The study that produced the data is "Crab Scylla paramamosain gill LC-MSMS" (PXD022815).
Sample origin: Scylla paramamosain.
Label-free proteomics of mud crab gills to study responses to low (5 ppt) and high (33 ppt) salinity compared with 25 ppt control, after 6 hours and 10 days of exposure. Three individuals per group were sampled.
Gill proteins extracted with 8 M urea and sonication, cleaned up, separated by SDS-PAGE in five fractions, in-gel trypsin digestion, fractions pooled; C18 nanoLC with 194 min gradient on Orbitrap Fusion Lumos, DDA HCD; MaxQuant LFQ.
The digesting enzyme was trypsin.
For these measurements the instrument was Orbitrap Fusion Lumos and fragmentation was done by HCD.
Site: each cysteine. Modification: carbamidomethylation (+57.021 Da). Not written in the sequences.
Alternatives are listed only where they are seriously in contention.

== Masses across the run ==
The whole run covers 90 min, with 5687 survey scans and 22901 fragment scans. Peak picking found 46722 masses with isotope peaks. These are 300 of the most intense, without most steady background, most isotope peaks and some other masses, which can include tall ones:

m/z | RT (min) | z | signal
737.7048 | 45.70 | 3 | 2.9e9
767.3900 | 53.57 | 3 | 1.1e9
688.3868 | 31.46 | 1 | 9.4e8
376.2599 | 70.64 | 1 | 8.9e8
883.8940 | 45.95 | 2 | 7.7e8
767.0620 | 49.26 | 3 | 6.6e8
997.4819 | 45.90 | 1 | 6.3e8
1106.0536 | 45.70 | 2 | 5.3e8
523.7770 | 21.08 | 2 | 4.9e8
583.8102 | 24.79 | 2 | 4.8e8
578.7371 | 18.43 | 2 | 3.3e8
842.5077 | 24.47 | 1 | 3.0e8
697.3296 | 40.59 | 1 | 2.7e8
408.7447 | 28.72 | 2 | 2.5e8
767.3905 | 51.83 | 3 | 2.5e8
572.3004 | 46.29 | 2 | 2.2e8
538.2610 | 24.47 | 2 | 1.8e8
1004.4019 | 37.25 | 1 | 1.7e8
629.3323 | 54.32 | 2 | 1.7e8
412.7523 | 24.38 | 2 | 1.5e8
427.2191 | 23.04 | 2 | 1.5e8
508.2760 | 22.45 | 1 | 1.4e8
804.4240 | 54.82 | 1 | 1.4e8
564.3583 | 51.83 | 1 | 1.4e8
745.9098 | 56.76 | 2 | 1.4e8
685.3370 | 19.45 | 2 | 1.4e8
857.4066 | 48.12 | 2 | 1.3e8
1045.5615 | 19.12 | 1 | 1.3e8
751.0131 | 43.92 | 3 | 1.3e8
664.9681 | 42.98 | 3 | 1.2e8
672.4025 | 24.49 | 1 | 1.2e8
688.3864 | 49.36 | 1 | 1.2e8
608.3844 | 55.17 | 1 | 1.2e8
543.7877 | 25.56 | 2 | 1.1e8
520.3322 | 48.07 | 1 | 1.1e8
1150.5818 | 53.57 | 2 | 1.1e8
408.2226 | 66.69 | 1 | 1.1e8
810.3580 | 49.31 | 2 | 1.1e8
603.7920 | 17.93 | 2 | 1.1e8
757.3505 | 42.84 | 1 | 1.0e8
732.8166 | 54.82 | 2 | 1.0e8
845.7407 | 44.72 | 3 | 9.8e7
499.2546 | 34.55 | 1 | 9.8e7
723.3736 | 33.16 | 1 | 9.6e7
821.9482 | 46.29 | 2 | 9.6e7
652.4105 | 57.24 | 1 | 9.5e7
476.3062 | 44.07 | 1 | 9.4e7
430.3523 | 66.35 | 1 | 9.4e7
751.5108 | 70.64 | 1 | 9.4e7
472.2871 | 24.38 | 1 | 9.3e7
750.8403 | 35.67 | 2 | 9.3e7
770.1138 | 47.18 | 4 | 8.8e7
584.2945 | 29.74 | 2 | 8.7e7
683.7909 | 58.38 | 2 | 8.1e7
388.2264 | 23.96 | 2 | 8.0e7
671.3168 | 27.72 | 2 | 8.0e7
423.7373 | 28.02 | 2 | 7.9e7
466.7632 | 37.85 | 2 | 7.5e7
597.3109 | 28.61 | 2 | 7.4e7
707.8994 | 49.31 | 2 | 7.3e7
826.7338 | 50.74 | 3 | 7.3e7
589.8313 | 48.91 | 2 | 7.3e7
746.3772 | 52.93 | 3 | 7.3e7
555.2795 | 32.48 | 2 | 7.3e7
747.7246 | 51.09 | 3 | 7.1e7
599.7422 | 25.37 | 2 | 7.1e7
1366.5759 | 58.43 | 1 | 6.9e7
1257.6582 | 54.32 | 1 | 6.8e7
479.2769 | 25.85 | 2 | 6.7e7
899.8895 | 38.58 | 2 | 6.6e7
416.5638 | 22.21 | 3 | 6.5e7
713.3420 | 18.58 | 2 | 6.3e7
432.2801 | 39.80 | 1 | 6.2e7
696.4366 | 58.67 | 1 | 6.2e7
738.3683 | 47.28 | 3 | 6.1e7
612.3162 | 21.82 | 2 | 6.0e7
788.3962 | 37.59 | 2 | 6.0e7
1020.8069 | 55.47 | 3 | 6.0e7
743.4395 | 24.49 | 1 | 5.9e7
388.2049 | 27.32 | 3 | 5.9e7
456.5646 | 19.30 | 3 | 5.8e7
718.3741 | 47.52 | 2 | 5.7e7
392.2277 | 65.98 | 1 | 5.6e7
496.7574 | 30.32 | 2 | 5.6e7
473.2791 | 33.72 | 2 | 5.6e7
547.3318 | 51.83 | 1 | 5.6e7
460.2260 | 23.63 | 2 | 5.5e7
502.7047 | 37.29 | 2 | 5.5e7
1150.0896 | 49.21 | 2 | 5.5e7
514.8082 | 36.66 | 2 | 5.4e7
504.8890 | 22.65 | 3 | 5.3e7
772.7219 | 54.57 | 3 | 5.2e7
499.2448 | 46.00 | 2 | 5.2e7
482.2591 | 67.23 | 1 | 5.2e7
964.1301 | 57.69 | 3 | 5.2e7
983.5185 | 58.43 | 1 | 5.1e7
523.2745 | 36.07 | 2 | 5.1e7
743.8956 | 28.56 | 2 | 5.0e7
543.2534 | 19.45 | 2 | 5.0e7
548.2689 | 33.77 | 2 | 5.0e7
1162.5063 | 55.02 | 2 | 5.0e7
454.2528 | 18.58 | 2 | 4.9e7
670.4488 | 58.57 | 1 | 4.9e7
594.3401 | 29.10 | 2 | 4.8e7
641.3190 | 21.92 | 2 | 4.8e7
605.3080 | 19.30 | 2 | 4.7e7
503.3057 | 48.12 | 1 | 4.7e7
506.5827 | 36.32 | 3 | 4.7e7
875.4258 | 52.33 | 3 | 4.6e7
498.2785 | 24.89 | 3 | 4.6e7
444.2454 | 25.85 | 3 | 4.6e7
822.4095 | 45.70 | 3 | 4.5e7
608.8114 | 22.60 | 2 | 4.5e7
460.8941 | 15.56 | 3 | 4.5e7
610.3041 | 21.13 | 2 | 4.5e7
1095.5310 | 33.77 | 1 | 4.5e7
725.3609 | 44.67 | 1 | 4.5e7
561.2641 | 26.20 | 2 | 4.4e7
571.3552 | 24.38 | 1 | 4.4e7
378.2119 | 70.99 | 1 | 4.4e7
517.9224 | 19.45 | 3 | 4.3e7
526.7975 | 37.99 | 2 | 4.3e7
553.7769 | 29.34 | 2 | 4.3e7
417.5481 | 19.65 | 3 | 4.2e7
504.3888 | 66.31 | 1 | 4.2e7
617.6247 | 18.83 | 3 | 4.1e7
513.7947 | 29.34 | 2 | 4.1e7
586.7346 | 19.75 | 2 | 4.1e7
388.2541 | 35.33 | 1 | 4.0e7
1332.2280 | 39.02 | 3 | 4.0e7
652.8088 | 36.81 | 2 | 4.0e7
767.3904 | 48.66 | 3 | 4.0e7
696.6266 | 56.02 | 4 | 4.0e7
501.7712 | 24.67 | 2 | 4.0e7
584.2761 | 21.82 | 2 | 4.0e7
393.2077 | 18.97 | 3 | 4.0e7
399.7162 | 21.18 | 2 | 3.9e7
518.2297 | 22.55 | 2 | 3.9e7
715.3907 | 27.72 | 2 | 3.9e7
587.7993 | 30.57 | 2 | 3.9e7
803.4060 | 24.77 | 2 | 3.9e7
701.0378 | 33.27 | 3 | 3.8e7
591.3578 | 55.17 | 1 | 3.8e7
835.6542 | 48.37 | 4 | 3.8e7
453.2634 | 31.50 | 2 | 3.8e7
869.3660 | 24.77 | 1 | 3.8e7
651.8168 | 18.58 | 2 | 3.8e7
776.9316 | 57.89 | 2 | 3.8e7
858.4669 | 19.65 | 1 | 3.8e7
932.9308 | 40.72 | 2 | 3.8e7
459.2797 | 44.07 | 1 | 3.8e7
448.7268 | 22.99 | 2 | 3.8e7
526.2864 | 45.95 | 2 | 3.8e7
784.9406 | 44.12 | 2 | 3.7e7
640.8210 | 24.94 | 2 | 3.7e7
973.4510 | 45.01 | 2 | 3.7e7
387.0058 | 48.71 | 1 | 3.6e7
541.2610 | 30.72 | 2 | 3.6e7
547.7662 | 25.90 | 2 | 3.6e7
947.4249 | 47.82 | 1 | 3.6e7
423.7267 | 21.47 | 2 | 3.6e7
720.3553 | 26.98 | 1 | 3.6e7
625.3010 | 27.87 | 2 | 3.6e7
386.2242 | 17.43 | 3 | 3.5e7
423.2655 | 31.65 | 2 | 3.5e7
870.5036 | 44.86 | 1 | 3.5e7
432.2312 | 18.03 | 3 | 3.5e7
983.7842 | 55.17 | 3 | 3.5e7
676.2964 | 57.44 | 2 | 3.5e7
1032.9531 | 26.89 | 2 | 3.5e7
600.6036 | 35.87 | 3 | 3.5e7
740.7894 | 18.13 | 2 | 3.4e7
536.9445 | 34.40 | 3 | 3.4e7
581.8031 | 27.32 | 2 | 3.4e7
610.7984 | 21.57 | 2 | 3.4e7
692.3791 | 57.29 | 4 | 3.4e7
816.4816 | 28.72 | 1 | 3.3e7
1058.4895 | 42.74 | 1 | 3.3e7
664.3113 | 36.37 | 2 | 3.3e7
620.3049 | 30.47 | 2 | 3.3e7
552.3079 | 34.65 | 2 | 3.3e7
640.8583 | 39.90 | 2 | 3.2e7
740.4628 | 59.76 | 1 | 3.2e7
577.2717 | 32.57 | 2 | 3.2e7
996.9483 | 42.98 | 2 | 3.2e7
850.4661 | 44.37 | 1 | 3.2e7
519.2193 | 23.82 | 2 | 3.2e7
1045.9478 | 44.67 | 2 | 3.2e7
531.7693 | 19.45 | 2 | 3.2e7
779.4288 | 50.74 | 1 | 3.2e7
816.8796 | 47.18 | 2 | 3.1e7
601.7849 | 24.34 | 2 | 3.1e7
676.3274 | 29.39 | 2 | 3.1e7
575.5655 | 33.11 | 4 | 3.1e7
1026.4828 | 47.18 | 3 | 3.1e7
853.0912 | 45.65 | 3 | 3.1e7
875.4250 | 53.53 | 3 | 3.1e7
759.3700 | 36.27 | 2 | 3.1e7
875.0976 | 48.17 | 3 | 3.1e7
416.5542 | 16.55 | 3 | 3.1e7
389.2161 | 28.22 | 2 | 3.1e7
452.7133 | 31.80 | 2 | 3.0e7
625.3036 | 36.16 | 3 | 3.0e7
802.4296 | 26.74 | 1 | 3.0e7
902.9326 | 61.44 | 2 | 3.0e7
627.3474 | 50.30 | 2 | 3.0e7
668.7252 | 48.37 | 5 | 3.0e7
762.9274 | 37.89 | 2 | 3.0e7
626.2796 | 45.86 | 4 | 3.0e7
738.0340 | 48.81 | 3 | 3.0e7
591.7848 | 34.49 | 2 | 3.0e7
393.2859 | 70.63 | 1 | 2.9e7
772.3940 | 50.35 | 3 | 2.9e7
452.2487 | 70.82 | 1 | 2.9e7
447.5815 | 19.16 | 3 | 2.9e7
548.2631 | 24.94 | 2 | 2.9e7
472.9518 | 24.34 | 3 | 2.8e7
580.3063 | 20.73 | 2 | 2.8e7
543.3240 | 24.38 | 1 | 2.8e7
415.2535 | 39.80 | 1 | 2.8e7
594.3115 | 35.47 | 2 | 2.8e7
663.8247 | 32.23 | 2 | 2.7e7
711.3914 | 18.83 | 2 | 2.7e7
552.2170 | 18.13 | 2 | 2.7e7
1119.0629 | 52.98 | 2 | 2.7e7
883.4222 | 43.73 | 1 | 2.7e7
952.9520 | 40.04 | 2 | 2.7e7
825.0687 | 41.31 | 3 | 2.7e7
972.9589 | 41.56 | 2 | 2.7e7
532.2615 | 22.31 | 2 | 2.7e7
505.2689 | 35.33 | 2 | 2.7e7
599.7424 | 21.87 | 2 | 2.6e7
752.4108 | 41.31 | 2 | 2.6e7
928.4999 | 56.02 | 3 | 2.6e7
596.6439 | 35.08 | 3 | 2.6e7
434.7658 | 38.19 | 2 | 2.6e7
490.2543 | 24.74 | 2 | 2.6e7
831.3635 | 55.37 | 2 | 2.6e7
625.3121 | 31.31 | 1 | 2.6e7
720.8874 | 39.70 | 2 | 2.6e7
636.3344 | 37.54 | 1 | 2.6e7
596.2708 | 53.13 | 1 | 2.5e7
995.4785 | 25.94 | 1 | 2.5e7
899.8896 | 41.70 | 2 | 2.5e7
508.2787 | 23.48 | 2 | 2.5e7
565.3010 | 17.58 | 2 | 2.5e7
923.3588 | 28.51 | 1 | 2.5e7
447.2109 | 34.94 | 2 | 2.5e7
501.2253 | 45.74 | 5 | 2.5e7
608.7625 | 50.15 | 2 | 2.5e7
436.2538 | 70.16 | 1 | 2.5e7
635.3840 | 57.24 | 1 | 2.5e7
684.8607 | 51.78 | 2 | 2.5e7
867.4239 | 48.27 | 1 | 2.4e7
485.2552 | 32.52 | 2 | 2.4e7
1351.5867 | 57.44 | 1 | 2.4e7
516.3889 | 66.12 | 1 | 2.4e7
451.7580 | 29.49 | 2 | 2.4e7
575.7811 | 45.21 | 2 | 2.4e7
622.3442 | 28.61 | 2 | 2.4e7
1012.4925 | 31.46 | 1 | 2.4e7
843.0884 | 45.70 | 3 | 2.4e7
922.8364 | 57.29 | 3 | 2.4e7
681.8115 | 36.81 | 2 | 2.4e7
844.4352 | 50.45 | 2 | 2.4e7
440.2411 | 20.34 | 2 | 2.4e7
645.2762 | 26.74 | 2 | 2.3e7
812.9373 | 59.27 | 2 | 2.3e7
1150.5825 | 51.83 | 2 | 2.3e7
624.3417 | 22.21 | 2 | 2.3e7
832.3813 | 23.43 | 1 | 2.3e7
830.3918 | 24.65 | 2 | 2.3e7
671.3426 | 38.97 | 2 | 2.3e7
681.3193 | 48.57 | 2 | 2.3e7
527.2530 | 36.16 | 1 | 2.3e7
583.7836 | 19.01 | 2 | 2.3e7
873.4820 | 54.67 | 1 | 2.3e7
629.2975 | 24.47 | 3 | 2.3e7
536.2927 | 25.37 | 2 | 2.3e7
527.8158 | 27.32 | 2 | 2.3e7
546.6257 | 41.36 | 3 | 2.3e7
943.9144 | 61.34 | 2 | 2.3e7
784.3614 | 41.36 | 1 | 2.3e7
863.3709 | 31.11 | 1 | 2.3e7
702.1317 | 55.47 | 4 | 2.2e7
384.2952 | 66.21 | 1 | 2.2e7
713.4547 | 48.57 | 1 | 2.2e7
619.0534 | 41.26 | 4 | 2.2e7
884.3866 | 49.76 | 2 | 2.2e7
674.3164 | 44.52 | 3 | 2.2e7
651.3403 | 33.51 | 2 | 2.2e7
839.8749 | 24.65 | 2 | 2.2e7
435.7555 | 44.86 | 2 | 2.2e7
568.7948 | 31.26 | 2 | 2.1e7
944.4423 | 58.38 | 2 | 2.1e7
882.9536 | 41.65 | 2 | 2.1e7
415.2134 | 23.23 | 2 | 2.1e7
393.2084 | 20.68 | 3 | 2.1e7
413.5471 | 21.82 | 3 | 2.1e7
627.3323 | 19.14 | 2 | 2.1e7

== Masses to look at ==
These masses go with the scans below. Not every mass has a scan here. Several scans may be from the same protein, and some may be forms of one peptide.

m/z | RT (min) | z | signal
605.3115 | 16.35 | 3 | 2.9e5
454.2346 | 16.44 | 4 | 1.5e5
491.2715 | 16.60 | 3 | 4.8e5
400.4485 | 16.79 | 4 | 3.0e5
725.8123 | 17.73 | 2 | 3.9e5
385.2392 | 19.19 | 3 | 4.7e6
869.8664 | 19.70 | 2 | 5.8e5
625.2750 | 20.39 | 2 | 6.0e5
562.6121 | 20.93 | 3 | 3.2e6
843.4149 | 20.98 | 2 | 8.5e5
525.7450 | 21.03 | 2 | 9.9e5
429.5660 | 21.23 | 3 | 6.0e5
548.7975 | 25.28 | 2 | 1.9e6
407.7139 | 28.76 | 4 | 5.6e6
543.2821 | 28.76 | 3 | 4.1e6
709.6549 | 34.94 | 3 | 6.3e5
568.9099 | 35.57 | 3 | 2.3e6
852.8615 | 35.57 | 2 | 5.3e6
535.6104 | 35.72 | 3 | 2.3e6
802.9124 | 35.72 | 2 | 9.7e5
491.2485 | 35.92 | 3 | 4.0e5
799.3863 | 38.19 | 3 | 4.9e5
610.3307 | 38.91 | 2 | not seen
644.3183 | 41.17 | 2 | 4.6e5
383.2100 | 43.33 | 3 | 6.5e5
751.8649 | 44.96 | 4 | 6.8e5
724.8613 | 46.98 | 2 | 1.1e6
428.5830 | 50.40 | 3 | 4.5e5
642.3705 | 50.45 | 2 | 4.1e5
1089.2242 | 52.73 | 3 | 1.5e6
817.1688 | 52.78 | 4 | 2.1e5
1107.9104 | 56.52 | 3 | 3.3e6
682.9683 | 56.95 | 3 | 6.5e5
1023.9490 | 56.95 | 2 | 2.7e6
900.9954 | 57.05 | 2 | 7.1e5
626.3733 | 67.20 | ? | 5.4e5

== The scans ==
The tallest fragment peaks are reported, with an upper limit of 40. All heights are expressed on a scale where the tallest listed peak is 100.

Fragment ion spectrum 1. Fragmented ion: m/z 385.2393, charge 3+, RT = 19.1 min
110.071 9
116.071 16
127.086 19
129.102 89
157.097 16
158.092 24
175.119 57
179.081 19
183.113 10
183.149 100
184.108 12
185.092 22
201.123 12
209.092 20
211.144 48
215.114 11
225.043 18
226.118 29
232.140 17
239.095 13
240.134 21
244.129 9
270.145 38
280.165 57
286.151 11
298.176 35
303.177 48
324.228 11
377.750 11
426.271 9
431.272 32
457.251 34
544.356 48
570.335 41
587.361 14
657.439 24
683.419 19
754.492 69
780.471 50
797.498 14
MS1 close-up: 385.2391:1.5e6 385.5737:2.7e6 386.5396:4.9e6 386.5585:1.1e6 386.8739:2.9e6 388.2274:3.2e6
Sequence: [Carbamyl]-IDKPILKAGR (prob. 50%); or IDK[Carbamyl]PILKAGR (prob. 40%)
Interpreted peaks, taking the likeliest candidate: 129.102 = a1, 157.097 = b1, 158.092 = y1-NH3, 175.119 = y1, 183.149 = int. PI-CO, 211.144 = int. PI, 215.114 = y2-NH3, 232.140 = y2, 240.134 = b4-H2O(2+), 244.129 = a2, 286.151 = y3-NH3, 303.177 = y3, 324.228 = int. PIL, 377.750 = y7(2+), 426.271 = b7(2+), 431.272 = y4, 544.356 = y5, 657.439 = y6, 754.492 = y7

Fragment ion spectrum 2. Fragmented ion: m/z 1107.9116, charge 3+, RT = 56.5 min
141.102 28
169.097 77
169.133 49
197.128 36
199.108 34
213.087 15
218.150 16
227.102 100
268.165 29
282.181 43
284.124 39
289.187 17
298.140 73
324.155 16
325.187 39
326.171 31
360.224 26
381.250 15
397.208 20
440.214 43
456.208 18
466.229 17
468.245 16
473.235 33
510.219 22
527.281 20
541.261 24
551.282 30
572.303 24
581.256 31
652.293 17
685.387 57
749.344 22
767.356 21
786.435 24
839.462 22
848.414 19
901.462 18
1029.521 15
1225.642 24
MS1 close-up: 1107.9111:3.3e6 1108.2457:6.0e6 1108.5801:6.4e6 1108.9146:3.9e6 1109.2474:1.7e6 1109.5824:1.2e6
Sequence: VSGTNLPVAPDAPEAPALVAPEPVQDTPEVAAAK (prob. 90%)
Interpreted peaks: 169.097 = b2-H2O, 218.150 = y2, 268.165 = int. PVA, 282.181 = int. PAL, 284.124 = int. APD, 289.187 = y3, 298.140 = int. APE, 324.155 = int. PEP, 325.187 = int. NLP, 326.171 = int. EPV, 360.224 = y4, 381.250 = int. LPVA, 397.208 = int. VAPE, 440.214 = int. PVQD, 466.229 = int. PEAPA, 468.245 = int. PEVAA, 510.219 = int. PDAPE, 541.261 = int. PVQDT, 551.282 = int. PEPVQ, 572.303 = b6, 581.256 = int. PDAPEA, 685.387 = y7, 786.435 = y8, 839.462 = b9, 901.462 = y9, 1029.521 = y10, 1225.642 = y12

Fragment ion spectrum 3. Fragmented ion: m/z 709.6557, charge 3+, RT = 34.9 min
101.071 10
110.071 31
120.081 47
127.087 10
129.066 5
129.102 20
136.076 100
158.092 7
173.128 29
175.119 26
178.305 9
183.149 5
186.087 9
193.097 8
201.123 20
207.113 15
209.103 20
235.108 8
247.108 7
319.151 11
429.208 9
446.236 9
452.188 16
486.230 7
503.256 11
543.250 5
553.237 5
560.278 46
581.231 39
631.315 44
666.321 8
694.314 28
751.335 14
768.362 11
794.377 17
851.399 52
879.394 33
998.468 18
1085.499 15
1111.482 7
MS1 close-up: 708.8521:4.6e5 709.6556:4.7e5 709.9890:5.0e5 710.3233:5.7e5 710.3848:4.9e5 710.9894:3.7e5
Sequence: HAQDELGQYSFGYAGGPSSR (prob. 99%)
Interpreted peaks: 101.071 = Q immonium, 110.071 = H immonium, 120.081 = F immonium, 129.066 = int. AG, 136.076 = Y immonium, 158.092 = y1-NH3, 175.119 = y1, 186.087 = int. GQ, 207.113 = int. SF-CO, 209.103 = b2, 235.108 = int. SF, 319.151 = b3-H2O, 429.208 = y4-NH3, 446.236 = y4, 452.188 = b4, 486.230 = y5-NH3, 503.256 = y5, 543.250 = y11(2+), 553.237 = a5, 560.278 = y6, 581.231 = b5, 631.315 = y7, 666.321 = a6, 694.314 = b6, 751.335 = b7, 794.377 = y8, 851.399 = y9, 879.394 = b8, 998.468 = y10, 1085.499 = y11, 1111.482 = b10-H2O

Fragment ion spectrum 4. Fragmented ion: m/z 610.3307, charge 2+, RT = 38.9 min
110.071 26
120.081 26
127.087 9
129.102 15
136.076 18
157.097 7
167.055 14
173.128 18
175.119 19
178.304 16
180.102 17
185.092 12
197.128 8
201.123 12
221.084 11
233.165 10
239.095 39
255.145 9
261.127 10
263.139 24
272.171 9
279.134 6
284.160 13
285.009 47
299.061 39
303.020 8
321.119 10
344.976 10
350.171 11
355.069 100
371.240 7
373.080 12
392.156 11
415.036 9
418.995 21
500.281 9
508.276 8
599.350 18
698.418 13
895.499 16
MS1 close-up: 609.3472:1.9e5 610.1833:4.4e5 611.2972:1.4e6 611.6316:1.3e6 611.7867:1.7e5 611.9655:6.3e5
Sequence: IFNM[Oxidation]VVEVPR (prob. 99%)
Interpreted peaks: 120.081 = F immonium, 175.119 = y1, 233.165 = a2, 255.145 = y2-NH3, 272.171 = y2, 371.240 = y3, 500.281 = y4, 599.350 = y5, 698.418 = y6, 895.499 = y8-CH4SO

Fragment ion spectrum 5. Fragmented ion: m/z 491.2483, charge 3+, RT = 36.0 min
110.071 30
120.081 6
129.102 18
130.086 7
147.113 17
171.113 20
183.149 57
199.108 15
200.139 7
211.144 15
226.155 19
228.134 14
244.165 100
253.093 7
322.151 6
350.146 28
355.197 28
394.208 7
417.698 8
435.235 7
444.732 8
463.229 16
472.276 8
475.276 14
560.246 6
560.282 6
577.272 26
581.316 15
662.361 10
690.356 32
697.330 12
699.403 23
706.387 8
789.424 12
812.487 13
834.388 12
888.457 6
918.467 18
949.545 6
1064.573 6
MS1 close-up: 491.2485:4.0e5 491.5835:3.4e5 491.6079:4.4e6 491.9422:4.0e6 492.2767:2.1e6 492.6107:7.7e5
Sequence: GAPIAEVHFRDPY (prob. 60%)
Interpreted peaks: 110.071 = H immonium, 120.081 = F immonium, 417.698 = y6(2+), 697.330 = y5, 834.388 = y6

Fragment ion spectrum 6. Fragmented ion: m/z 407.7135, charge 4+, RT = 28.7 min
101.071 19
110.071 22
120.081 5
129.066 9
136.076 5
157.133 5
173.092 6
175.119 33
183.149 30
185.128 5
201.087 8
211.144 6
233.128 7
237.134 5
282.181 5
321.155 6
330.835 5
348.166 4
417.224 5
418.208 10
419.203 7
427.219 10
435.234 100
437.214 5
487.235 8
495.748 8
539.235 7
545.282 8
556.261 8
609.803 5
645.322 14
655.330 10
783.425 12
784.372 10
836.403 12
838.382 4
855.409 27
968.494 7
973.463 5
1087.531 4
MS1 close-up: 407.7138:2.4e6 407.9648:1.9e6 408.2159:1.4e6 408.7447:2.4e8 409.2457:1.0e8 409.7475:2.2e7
Sequence: GAPIAEVHFRDPYR (prob. 99%)
Interpreted peaks: 101.071 = a2, 110.071 = H immonium, 120.081 = F immonium, 129.066 = b2, 136.076 = Y immonium, 157.133 = int. IA-CO, 173.092 = int. AE-CO, 175.119 = y1, 183.149 = int. PI-CO, 185.128 = int. IA, 201.087 = int. AE, 211.144 = int. PI, 237.134 = int. VH, 282.181 = int. API, 321.155 = y2-NH3, 330.835 = y7(3+), 417.224 = y3-H2O, 418.208 = y3-NH3, 419.203 = int. FRD, 427.219 = y6(2+), 435.234 = y3, 437.214 = int. AEVH, 487.235 = y7-NH3(2+), 495.748 = y7(2+), 545.282 = y8(2+), 556.261 = int. HFRD, 609.803 = y9(2+), 645.322 = y10(2+), 836.403 = y6-NH3, 973.463 = y7-NH3

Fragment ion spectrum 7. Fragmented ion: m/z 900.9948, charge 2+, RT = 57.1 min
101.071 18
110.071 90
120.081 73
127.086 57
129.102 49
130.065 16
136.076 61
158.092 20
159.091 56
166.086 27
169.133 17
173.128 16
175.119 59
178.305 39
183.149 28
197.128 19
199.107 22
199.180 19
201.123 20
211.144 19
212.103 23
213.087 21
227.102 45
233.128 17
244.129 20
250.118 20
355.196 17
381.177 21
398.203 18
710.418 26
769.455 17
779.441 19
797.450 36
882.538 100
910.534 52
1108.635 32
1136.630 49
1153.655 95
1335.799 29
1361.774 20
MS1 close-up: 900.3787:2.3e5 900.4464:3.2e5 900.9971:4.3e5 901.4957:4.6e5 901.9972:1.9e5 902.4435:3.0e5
Sequence: no reliable match

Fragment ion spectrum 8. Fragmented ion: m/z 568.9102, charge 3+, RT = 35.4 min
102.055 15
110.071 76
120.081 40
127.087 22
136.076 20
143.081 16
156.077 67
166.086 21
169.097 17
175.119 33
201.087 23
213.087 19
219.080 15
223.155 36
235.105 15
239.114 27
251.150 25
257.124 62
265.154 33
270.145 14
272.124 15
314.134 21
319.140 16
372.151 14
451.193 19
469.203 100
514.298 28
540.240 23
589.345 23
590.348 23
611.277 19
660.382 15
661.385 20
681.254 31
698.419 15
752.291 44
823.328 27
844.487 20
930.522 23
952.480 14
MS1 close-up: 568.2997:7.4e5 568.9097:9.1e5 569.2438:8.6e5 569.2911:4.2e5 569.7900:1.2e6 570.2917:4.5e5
Sequence: M[Oxidation]AFDEAAAAAEAAPDTH (prob. 99%)
Interpreted peaks: 102.055 = E immonium, 110.071 = H immonium, 120.081 = F immonium, 143.081 = int. AA, 156.077 = y1, 169.097 = int. AP, 201.087 = int. EA, 213.087 = int. PD, 219.080 = b2, 235.105 = y4(2+), 239.114 = y2-H2O, 257.124 = y2, 272.124 = int. EAA, 314.134 = int. PDT, 372.151 = y3, 451.193 = y4-H2O, 469.203 = y4, 540.240 = y5, 611.277 = y6, 681.254 = b6, 752.291 = b7, 823.328 = b8

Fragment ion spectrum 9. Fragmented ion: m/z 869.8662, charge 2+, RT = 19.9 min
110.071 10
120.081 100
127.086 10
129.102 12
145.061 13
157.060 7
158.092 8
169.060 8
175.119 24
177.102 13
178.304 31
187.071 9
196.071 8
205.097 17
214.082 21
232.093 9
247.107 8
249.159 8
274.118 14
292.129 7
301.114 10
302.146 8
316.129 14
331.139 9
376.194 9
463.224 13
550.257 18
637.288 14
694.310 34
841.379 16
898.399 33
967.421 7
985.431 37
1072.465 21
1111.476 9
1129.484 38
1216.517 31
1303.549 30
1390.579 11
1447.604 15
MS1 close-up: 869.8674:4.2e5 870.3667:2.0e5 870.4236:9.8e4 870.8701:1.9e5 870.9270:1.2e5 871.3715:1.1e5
Sequence: SGFGSSSGSSGFGSSSGSGR (prob. 99%)
Interpreted peaks: 120.081 = F immonium, 145.061 = b2, 158.092 = y1-NH3, 175.119 = y1, 177.102 = int. GF-CO, 205.097 = int. GF, 214.082 = int. GSS-H2O, 232.093 = int. GSS, 274.118 = b3-H2O, 292.129 = b3, 302.146 = y3-NH3, 331.139 = b4-H2O, 376.194 = y4, 463.224 = y5, 550.257 = y6, 637.288 = y7, 694.310 = y8, 841.379 = y9, 898.399 = y10, 967.421 = y11-H2O, 985.431 = y11, 1072.465 = y12, 1111.476 = y13-H2O, 1129.484 = y13, 1216.517 = y14, 1303.549 = y15, 1390.579 = y16, 1447.604 = y17

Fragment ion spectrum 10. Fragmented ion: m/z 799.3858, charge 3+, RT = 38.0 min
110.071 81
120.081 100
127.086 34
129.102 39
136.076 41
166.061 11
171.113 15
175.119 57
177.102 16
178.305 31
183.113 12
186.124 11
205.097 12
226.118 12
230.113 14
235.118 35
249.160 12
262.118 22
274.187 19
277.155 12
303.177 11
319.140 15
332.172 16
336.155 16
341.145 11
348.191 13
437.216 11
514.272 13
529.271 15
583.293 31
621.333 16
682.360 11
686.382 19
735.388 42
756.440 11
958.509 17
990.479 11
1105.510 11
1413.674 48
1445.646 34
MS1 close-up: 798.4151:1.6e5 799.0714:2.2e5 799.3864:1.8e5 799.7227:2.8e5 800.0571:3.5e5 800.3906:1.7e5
Sequence: no reliable match

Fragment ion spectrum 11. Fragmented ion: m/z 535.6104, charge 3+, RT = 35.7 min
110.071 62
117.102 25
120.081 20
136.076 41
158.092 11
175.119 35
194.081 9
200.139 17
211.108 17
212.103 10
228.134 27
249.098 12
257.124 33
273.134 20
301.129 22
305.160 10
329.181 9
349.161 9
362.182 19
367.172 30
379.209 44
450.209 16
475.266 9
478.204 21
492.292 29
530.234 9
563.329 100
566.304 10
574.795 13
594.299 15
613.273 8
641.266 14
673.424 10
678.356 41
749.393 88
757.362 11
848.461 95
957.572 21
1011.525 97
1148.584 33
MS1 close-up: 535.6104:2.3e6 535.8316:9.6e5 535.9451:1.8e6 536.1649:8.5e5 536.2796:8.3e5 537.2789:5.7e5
Sequence: VQTQHYVADALGFR (prob. 99%)
Interpreted peaks: 110.071 = H immonium, 120.081 = F immonium, 136.076 = Y immonium, 158.092 = y1-NH3, 175.119 = y1, 200.139 = a2, 211.108 = b2-NH3, 228.134 = b2, 273.134 = int. HY-CO, 301.129 = int. HY, 305.160 = y2-NH3, 329.181 = b3, 349.161 = int. TQH-H2O, 362.182 = y3-NH3, 367.172 = int. TQH, 379.209 = y3, 475.266 = y4-NH3, 492.292 = y4, 530.234 = int. TQHY, 563.329 = y5, 566.304 = a5, 574.795 = y10(2+), 594.299 = b5, 678.356 = y6, 749.393 = y7, 757.362 = b6, 848.461 = y8, 1011.525 = y9, 1148.584 = y10

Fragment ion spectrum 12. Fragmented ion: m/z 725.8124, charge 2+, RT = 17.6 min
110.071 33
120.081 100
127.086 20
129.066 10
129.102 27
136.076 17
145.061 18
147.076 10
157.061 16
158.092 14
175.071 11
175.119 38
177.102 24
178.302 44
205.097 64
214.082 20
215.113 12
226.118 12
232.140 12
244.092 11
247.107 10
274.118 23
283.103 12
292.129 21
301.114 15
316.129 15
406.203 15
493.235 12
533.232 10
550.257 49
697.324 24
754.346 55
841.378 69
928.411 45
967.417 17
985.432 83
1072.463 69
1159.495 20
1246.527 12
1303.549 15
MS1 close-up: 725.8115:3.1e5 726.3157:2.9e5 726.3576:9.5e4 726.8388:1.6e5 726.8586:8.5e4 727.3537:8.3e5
Sequence: FGSSSGSSGFGSSSGR (prob. 99%)
Interpreted peaks: 120.081 = F immonium, 145.061 = int. GS, 147.076 = int. SS-CO, 157.061 = int. SS-H2O, 158.092 = y1-NH3, 175.071 = int. SS, 175.119 = y1, 177.102 = a2, 205.097 = b2, 215.113 = y2-NH3, 232.140 = y2, 274.118 = b3-H2O, 292.129 = b3, 406.203 = y4, 493.235 = y5, 533.232 = y6-NH3, 550.257 = y6, 697.324 = y7, 754.346 = y8, 841.378 = y9, 928.411 = y10, 967.417 = y11-H2O, 985.432 = y11, 1072.463 = y12, 1159.495 = y13, 1246.527 = y14, 1303.549 = y15

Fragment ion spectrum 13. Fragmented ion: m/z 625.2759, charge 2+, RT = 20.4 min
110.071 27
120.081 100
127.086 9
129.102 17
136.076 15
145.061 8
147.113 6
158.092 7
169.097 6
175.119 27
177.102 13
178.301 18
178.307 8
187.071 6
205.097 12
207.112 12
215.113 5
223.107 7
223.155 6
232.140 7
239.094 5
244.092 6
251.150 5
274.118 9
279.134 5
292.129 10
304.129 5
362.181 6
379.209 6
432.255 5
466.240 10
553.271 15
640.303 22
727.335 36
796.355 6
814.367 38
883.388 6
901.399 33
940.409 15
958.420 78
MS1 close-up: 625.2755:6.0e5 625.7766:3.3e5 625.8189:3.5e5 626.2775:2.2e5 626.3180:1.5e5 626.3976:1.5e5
Sequence: SGFGSSSSSSFGR (prob. 99%)
Interpreted peaks: 120.081 = F immonium, 145.061 = b2, 158.092 = y1-NH3, 175.119 = y1, 177.102 = int. GF-CO, 205.097 = int. GF, 215.113 = y2-NH3, 232.140 = y2, 274.118 = b3-H2O, 292.129 = b3, 362.181 = y3-NH3, 379.209 = y3, 466.240 = y4, 553.271 = y5, 640.303 = y6, 727.335 = y7, 796.355 = y8-H2O, 814.367 = y8, 883.388 = y9-H2O, 901.399 = y9, 940.409 = y10-H2O, 958.420 = y10

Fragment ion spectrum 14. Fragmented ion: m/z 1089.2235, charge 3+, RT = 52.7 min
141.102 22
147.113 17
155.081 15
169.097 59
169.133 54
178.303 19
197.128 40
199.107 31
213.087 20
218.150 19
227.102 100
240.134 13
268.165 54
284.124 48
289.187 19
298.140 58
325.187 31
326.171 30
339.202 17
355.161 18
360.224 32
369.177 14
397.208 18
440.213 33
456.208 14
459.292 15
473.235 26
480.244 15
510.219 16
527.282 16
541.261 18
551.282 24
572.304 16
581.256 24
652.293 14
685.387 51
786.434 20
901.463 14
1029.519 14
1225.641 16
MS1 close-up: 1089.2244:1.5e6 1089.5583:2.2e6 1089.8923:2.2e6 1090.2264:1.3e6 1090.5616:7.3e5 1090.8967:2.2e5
Sequence: VSGTNLPVAPDAPEAPAVAGPEPVQDTPEVAAAK (prob. 90%)
Interpreted peaks: 147.113 = y1, 169.097 = b2-H2O, 218.150 = y2, 240.134 = int. APA, 268.165 = int. PVA, 284.124 = int. APD, 289.187 = y3, 298.140 = int. APE, 325.187 = int. NLP, 326.171 = int. EPV, 339.202 = int. APAV, 355.161 = int. APDA, 360.224 = y4, 369.177 = int. APEA, 397.208 = int. PEVA, 440.213 = int. PVQD, 459.292 = y5, 480.244 = int. PVAPD, 510.219 = int. PDAPE, 541.261 = int. PVQDT, 551.282 = int. PEPVQ, 572.304 = b6, 581.256 = int. PDAPEA, 685.387 = y7, 786.434 = y8, 901.463 = y9, 1029.519 = y10, 1225.641 = y12

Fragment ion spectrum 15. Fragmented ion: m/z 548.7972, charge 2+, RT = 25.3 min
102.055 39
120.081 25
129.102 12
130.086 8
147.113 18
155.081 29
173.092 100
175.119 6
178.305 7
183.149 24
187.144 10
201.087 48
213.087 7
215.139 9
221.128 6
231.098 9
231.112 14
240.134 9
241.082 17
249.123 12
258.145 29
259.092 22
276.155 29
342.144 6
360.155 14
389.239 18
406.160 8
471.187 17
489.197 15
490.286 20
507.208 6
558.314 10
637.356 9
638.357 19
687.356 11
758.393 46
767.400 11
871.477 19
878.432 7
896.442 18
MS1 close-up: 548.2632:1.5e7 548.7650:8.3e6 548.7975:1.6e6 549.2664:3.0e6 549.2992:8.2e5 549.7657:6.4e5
Sequence: GAPIAEVHFR (prob. 99%)
Interpreted peaks: 102.055 = E immonium, 120.081 = F immonium, 175.119 = y1, 558.314 = y4, 687.356 = y5, 758.393 = y6, 871.477 = y7

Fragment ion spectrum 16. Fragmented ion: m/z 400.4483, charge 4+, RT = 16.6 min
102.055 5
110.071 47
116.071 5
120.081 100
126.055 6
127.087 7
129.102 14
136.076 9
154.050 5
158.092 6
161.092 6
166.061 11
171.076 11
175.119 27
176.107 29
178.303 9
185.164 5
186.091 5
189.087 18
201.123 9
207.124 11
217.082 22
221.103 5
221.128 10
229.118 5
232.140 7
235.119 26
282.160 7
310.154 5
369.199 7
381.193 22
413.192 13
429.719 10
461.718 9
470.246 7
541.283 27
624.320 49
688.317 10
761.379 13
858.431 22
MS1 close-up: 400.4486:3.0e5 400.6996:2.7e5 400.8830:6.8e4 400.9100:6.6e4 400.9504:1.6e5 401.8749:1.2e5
Sequence: FTSEVLPHM[Oxidation]ATHGR (prob. 99%)
Interpreted peaks: 102.055 = E immonium, 110.071 = H immonium, 120.081 = F immonium, 158.092 = y1-NH3, 161.092 = int. TS-CO, 171.076 = int. TS-H2O, 175.119 = y1, 189.087 = int. TS, 201.123 = int. EV-CO, 207.124 = int. PH-CO, 217.082 = int. SE, 221.128 = a2, 229.118 = int. EV, 232.140 = y2, 235.119 = int. PH, 369.199 = y3, 381.193 = y7-CH4SO(2+), 413.192 = y7(2+), 429.719 = y8-CH4SO(2+), 461.718 = y8(2+), 470.246 = y4, 541.283 = y5, 624.320 = y6-CH4SO, 688.317 = y6, 761.379 = y7-CH4SO, 858.431 = y8-CH4SO

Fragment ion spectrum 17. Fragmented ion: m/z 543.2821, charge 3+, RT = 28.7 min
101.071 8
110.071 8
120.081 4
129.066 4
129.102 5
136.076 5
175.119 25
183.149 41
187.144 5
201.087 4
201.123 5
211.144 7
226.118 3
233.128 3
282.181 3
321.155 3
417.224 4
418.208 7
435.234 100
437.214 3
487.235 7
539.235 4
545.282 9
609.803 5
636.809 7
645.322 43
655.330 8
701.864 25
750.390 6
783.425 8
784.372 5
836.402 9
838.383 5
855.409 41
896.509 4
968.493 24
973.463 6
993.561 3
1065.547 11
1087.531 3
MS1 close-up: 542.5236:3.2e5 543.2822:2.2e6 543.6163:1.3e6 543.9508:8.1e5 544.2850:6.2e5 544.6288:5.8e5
Same neutral mass as scan 6, at another charge and at about the same time. Shared peaks include that scan's b2, y1, y3, y8(2+), y9(2+) and y10(2+).
Sequence: GAPIAEVHFRDPYR (prob. 99%)
Interpreted peaks: 101.071 = a2, 110.071 = H immonium, 120.081 = F immonium, 129.066 = b2, 136.076 = Y immonium, 175.119 = y1, 183.149 = int. PI-CO, 201.087 = int. AE, 211.144 = int. PI, 226.118 = b3, 282.181 = int. API, 321.155 = y2-NH3, 417.224 = y3-H2O, 418.208 = y3-NH3, 435.234 = y3, 437.214 = int. AEVH, 487.235 = y7-NH3(2+), 545.282 = y8(2+), 609.803 = y9(2+), 636.809 = y10-NH3(2+), 645.322 = y10(2+), 701.864 = y11(2+), 750.390 = y12(2+), 836.402 = y6-NH3, 973.463 = y7-NH3

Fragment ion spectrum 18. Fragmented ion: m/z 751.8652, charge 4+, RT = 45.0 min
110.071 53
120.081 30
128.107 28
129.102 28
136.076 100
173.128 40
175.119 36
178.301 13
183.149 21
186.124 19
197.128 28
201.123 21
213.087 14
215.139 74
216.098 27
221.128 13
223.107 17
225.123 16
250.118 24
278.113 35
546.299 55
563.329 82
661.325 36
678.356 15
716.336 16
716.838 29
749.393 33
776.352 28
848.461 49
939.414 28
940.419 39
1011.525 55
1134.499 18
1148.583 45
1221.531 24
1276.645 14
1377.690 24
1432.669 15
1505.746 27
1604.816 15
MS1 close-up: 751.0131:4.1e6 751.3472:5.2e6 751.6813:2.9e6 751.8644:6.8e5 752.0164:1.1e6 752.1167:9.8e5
Against scan 11, the neutral mass is about 1399.62 Da heavier. Shared peaks include that scan's y1, y5, y6, y7, y8, y9 and y10.
Sequence: VTGSYNYVDSEGKVQTQHYVADALGFR (prob. 90%)
Interpreted peaks: 110.071 = H immonium, 120.081 = F immonium, 136.076 = Y immonium, 173.128 = a2, 175.119 = y1, 186.124 = int. GK, 201.123 = b2, 250.118 = int. YN-CO, 278.113 = int. YN, 546.299 = y5-NH3, 563.329 = y5, 661.325 = y6-NH3, 678.356 = y6, 749.393 = y7, 848.461 = y8, 1011.525 = y9, 1148.583 = y10, 1276.645 = y11, 1377.690 = y12, 1505.746 = y13, 1604.816 = y14

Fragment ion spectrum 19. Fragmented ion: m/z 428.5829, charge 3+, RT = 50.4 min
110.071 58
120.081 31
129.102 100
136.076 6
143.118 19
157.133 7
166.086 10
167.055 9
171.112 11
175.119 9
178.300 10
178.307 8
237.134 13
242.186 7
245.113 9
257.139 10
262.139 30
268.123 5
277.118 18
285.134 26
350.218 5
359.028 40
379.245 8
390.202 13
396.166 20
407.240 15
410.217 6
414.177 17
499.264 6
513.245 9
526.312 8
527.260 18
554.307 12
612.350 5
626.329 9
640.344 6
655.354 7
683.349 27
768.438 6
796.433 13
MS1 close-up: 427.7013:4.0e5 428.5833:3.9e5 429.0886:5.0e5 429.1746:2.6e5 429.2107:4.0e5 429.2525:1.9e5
Sequence: LGLVHFELLKD (prob. 90%)
Interpreted peaks: 110.071 = H immonium, 120.081 = F immonium, 143.118 = a2, 171.112 = b2, 245.113 = y2-NH3, 262.139 = y2, 350.218 = int. LVH, 390.202 = int. FEL, 396.166 = int. HFE-H2O, 407.240 = int. GLVH, 414.177 = int. HFE, 513.245 = int. VHFE, 527.260 = int. HFEL, 768.438 = a7, 796.433 = b7

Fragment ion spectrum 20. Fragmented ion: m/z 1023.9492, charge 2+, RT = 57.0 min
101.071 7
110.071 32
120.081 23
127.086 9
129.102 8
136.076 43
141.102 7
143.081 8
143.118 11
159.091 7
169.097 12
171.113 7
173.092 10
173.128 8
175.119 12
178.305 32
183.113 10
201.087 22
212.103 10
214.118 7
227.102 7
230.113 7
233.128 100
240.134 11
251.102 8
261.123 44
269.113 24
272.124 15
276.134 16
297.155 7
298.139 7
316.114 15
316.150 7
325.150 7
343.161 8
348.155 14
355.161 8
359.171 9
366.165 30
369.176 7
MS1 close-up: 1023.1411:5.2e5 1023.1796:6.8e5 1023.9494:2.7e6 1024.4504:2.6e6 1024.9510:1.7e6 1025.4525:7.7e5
Sequence: no confident match

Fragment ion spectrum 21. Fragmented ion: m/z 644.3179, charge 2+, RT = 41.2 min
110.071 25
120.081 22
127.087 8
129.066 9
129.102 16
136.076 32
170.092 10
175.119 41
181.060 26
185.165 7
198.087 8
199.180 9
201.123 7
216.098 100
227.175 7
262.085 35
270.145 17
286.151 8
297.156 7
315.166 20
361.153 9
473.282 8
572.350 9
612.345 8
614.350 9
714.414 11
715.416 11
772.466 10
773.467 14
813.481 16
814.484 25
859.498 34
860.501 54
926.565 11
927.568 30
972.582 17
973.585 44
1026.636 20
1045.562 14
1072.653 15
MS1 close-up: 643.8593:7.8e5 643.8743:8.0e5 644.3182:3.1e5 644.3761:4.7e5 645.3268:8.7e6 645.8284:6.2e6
Sequence: KELFLAAEGM[Oxidation]Y (prob. 40%)
Interpreted peaks: 120.081 = F immonium, 136.076 = Y immonium, 614.350 = b5-NH3, 773.467 = b7

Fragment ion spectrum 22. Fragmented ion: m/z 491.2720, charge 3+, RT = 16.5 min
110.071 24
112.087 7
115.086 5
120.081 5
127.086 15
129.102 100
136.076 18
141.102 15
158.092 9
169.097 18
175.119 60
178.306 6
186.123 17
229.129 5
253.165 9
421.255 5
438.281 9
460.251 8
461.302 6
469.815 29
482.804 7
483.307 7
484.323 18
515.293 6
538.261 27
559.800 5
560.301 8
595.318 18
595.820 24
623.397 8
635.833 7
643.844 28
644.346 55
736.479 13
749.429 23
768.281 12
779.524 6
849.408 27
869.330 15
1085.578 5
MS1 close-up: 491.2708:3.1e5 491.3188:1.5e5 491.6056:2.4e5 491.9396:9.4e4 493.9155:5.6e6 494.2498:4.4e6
Sequence: GKPALRPVDYAER (prob. 99%)
Interpreted peaks: 112.087 = R-NH3 immonium, 136.076 = Y immonium, 158.092 = y1-NH3, 169.097 = b2-NH3, 175.119 = y1, 186.123 = b2, 438.281 = int. PALR, 538.261 = y4, 559.800 = y9(2+), 595.318 = y10(2+), 595.820 = y10(2+) 13C, 623.397 = b6, 643.844 = y11(2+), 849.408 = y7

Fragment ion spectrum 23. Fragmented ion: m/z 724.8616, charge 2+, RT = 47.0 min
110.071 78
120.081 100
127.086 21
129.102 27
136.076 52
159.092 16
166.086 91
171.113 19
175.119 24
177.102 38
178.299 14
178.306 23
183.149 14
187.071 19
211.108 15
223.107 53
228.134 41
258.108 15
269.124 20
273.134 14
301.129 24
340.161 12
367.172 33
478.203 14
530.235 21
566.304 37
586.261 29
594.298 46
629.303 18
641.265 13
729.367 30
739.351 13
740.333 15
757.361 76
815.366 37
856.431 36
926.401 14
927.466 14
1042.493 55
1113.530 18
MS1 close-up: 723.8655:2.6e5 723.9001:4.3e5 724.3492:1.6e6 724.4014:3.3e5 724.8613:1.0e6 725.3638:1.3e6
Relative to scan 11, the neutral mass is about 156.10 Da lighter. Shared peaks include scan 11's b2, b5 and b6. Moved by the same mass: that scan's y3 to 223.107 (y2 here).
Sequence: VQTQHYVADALGF (prob. 99%)
Interpreted peaks: 110.071 = H immonium, 120.081 = F immonium, 136.076 = Y immonium, 166.086 = y1, 171.113 = int. VA, 187.071 = int. AD, 211.108 = b2-NH3, 223.107 = y2, 228.134 = b2, 258.108 = int. ADA, 273.134 = int. HY-CO, 301.129 = int. HY, 367.172 = int. TQH, 530.235 = int. TQHY, 566.304 = a5, 594.298 = b5, 729.367 = a6, 739.351 = b6-H2O, 740.333 = b6-NH3, 757.361 = b6, 856.431 = b7, 927.466 = b8, 1042.493 = b9, 1113.530 = b10

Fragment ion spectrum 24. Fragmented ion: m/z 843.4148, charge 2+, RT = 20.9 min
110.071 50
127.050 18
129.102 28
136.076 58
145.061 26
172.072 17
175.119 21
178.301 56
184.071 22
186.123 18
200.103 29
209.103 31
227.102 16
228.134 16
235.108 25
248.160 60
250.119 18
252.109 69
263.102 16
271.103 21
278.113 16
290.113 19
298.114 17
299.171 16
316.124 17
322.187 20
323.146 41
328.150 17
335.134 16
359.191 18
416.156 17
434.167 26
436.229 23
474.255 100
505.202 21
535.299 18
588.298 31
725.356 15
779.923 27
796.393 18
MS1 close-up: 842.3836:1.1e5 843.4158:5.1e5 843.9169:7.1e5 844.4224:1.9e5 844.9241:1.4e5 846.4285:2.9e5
Sequence: GSGNYAQVIAHNPETK (prob. 90%)
Interpreted peaks: 110.071 = H immonium, 127.050 = b2-H2O, 129.102 = y1-H2O, 136.076 = Y immonium, 145.061 = b2, 172.072 = int. GN, 184.071 = b3-H2O, 200.103 = int. AQ, 209.103 = int. AH, 227.102 = int. PE, 228.134 = int. QV, 235.108 = int. YA, 248.160 = y2, 250.119 = int. NY-CO, 252.109 = int. HN, 278.113 = int. NY, 298.114 = b4-H2O, 299.171 = int. AQV, 316.124 = b4, 322.187 = int. IAH, 323.146 = int. AHN, 328.150 = int. PET, 335.134 = int. GNY, 359.191 = y3-H2O, 436.229 = int. IAHN, 474.255 = y4, 588.298 = y5, 725.356 = y6, 796.393 = y7

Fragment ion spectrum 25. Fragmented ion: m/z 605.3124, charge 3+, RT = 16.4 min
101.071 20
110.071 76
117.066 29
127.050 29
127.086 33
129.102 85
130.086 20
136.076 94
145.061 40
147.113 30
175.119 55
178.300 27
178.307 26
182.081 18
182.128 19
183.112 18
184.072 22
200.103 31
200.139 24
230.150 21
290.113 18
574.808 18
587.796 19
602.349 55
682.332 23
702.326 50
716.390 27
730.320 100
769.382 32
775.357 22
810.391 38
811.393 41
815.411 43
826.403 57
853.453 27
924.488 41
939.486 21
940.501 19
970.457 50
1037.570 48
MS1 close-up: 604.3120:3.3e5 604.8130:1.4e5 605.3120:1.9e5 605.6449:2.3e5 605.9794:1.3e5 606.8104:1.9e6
Compared with scan 24, the neutral mass is about 128.10 Da heavier. The peaks in common include scan 24's b2. Moved by the same mass: scan 24's y4 to 602.349 (y5 here), y5 to 716.390 (y6 here), y6 to 853.453 (y7 here), y7 to 924.488 (y8 here).
Sequence: GSGNYAQVIAHNPETKK (prob. 90%)
Interpreted peaks: 101.071 = Q immonium, 110.071 = H immonium, 117.066 = a2, 127.050 = b2-H2O, 129.102 = y1-H2O, 130.086 = y1-NH3, 136.076 = Y immonium, 145.061 = b2, 147.113 = y1, 184.072 = b3-H2O, 602.349 = y5, 716.390 = y6, 853.453 = y7, 924.488 = y8, 1037.570 = y9

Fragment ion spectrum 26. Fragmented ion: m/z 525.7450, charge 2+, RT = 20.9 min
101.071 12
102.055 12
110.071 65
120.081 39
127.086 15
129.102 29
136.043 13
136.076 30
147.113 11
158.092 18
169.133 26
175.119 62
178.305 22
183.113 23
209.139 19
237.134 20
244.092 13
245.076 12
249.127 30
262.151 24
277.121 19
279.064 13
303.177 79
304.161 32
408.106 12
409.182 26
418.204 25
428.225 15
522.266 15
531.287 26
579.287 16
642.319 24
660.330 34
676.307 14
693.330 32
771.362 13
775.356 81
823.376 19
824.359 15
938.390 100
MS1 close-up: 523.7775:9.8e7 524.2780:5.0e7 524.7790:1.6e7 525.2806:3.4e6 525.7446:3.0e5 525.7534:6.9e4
Sequence: VEENAEFGR (prob. 60%)
Interpreted peaks: 102.055 = E immonium, 120.081 = F immonium, 158.092 = y1-NH3, 175.119 = y1, 579.287 = y5, 676.307 = y6-NH3, 693.330 = y6

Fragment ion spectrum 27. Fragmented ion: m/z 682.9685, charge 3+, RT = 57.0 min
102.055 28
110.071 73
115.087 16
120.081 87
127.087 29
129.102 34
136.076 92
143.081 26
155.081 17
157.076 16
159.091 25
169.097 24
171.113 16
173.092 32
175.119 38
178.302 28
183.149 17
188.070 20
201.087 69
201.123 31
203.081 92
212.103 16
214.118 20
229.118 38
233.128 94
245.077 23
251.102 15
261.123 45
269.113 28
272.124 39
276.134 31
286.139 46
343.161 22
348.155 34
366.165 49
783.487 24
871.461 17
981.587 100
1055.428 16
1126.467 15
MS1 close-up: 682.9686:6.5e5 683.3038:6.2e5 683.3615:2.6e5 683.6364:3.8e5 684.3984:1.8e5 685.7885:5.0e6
Sequence: AEFQTAYDEAAAAAEAAPYS (prob. 90%)
Interpreted peaks: 102.055 = E immonium, 120.081 = F immonium, 136.076 = Y immonium, 173.092 = a2, 201.087 = b2, 214.118 = int. AAA, 251.102 = y2-H2O, 269.113 = y2, 272.124 = int. EAA, 343.161 = int. EAAA, 348.155 = b3, 366.165 = y3, 1055.428 = b9, 1126.467 = b10

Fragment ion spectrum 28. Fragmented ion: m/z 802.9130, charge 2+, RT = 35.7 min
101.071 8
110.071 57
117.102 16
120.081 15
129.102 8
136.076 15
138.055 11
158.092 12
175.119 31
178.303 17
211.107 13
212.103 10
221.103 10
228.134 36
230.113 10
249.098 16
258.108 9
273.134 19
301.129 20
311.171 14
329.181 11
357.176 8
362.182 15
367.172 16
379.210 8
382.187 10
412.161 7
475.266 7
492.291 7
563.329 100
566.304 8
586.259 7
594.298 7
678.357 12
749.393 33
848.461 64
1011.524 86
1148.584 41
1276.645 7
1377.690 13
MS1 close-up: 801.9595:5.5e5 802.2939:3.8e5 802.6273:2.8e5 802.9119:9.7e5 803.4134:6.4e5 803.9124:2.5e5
The same neutral mass as scan 11, at another charge and at about the same time. The peaks in common include scan 11's y3, y4, y5, y6, y7, y8, y9 and y10.
Sequence: VQTQHYVADALGFR (prob. 99%)
Interpreted peaks: 101.071 = Q immonium, 110.071 = H immonium, 120.081 = F immonium, 136.076 = Y immonium, 158.092 = y1-NH3, 175.119 = y1, 211.107 = b2-NH3, 212.103 = int. QT-H2O, 228.134 = b2, 230.113 = int. QT, 258.108 = int. ADA, 273.134 = int. HY-CO, 301.129 = int. HY, 311.171 = b3-H2O, 329.181 = b3, 357.176 = int. VADA, 362.182 = y3-NH3, 367.172 = int. TQH, 379.210 = y3, 475.266 = y4-NH3, 492.291 = y4, 563.329 = y5, 566.304 = a5, 594.298 = b5, 678.357 = y6, 749.393 = y7, 848.461 = y8, 1011.524 = y9, 1148.584 = y10, 1276.645 = y11, 1377.690 = y12

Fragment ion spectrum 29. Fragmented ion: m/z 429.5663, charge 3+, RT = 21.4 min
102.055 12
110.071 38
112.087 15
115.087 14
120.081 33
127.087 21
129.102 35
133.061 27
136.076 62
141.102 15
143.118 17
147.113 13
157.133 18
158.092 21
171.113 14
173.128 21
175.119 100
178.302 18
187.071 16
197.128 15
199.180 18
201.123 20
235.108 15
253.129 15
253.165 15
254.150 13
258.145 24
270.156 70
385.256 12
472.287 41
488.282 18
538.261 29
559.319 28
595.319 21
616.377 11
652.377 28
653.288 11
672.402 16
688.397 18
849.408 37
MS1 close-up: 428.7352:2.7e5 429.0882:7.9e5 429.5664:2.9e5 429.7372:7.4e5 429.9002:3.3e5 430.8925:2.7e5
Against scan 22, the neutral mass is about 185.12 Da lighter. Recurring here: that scan's y1, y4, y7 and y10(2+).
Sequence: PALRPVDYAER (prob. 99%)
Interpreted peaks: 102.055 = E immonium, 112.087 = R-NH3 immonium, 136.076 = Y immonium, 141.102 = a2, 158.092 = y1-NH3, 175.119 = y1, 538.261 = y4, 595.319 = y10(2+), 653.288 = y5, 849.408 = y7

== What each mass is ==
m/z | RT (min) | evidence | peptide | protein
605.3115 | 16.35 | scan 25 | GSGNYAQVIAHNPETKK | Large ribosomal subunit protein uL2 (A0AAW0SVU7)
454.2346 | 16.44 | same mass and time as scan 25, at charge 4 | GSGNYAQVIAHNPETKK | Large ribosomal subunit protein uL2 (A0AAW0SVU7)
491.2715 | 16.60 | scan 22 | GKPALRPVDYAER | Large ribosomal subunit protein uL2 (A0AAW0SVU7)
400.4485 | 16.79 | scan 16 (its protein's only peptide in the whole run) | FTSEVLPHM[Oxidation]ATHGR | 15-oxoprostaglandin 13-reductase (A0AAW0SZZ3) (rests on one peptide)
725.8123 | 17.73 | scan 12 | FGSSSGSSGFGSSSGR | Uncharacterized protein (A0AAW0TCB4)
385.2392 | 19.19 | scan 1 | [Carbamyl]-IDKPILKAGR (site uncertain) | Large ribosomal subunit protein uL2 (A0AAW0SVU7)
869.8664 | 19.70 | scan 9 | SGFGSSSGSSGFGSSSGSGR | Uncharacterized protein (A0AAW0TCB4)
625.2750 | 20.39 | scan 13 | SGFGSSSSSSFGR | Uncharacterized protein (A0AAW0TCB4)
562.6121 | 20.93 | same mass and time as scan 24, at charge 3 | GSGNYAQVIAHNPETK | Large ribosomal subunit protein uL2 (A0AAW0SVU7)
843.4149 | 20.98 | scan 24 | GSGNYAQVIAHNPETK | Large ribosomal subunit protein uL2 (A0AAW0SVU7)
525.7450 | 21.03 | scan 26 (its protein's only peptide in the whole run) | VEENAEFGR (uncertain) | Nucleoprotein TPR (A0AAW0TV48), if the peptide is right (rests on one peptide)
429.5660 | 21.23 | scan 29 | PALRPVDYAER | Large ribosomal subunit protein uL2 (A0AAW0SVU7)
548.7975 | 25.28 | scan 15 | GAPIAEVHFR | Large ribosomal subunit protein uL2 (A0AAW0SVU7)
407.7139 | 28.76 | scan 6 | GAPIAEVHFRDPYR | Large ribosomal subunit protein uL2 (A0AAW0SVU7)
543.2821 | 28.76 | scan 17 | GAPIAEVHFRDPYR | Large ribosomal subunit protein uL2 (A0AAW0SVU7)
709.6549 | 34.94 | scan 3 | HAQDELGQYSFGYAGGPSSR | Cuticle protein 6 (A0AAW0V197)
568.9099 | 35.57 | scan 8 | M[Oxidation]AFDEAAAAAEAAPDTH | a variant or close relative of Cuticle protein 6 (A0AAW0V197)
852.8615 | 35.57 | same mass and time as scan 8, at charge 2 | M[Oxidation]AFDEAAAAAEAAPDTH | a variant or close relative of Cuticle protein 6 (A0AAW0V197)
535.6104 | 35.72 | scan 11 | VQTQHYVADALGFR | Cuticle protein 6 (A0AAW0V197)
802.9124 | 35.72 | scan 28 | VQTQHYVADALGFR | Cuticle protein 6 (A0AAW0V197)
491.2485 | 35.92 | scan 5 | GAPIAEVHFRDPY (uncertain) | Large ribosomal subunit protein uL2 (A0AAW0SVU7), if the peptide is right
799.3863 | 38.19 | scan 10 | not assigned | -
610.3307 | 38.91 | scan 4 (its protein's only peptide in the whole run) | IFNM[Oxidation]VVEVPR | inorganic diphosphatase (D2DSR7) (rests on one peptide)
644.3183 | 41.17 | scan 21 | KELFLAAEGM[Oxidation]Y (only a guess) | Large ribosomal subunit protein uL2 (A0AAW0SVU7), if the peptide is right
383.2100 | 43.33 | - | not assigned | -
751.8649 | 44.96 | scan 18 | VTGSYNYVDSEGKVQTQHYVADALGFR | Cuticle protein 6 (A0AAW0V197)
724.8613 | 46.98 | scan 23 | VQTQHYVADALGF | Cuticle protein 6 (A0AAW0V197)
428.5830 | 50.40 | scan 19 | LGLVHFELLKD | Uncharacterized protein (A0AAW0SSU9)
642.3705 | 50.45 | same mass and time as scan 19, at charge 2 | LGLVHFELLKD | Uncharacterized protein (A0AAW0SSU9)
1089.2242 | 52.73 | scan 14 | VSGTNLPVAPDAPEAPAVAGPEPVQDTPEVAAAK | a variant or close relative of Cuticle protein 6 (A0AAW0V197)
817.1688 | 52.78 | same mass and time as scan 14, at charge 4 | VSGTNLPVAPDAPEAPAVAGPEPVQDTPEVAAAK | a variant or close relative of Cuticle protein 6 (A0AAW0V197)
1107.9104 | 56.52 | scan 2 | VSGTNLPVAPDAPEAPALVAPEPVQDTPEVAAAK | Cuticle protein 6 (A0AAW0V197)
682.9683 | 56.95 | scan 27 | AEFQTAYDEAAAAAEAAPYS | Cuticle protein 6 (A0AAW0V197)
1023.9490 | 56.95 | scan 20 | not assigned | -
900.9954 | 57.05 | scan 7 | not assigned | -
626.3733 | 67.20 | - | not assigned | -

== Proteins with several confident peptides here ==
- Scans 1, 6, 15, 17, 22, 24, 25 and 29: 7 peptides of Large ribosomal subunit protein uL2 (O3P69_019233, A0AAW0SVU7). These scans cover residues 25-37, 55-68, 129-145 and 175-184 of its 257 residues. Scans 5 and 21 may belong here too.
- Scans 2, 3, 8, 11, 14, 18, 23, 27 and 28: 8 peptides of Cuticle protein 6 (O3P69_007025, A0AAW0V197) or of its close relatives.
- Scans 9, 12 and 13: 3 peptides of Uncharacterized protein (O3P69_016074, A0AAW0TCB4). These scans cover residues 197-245 of its 393 residues.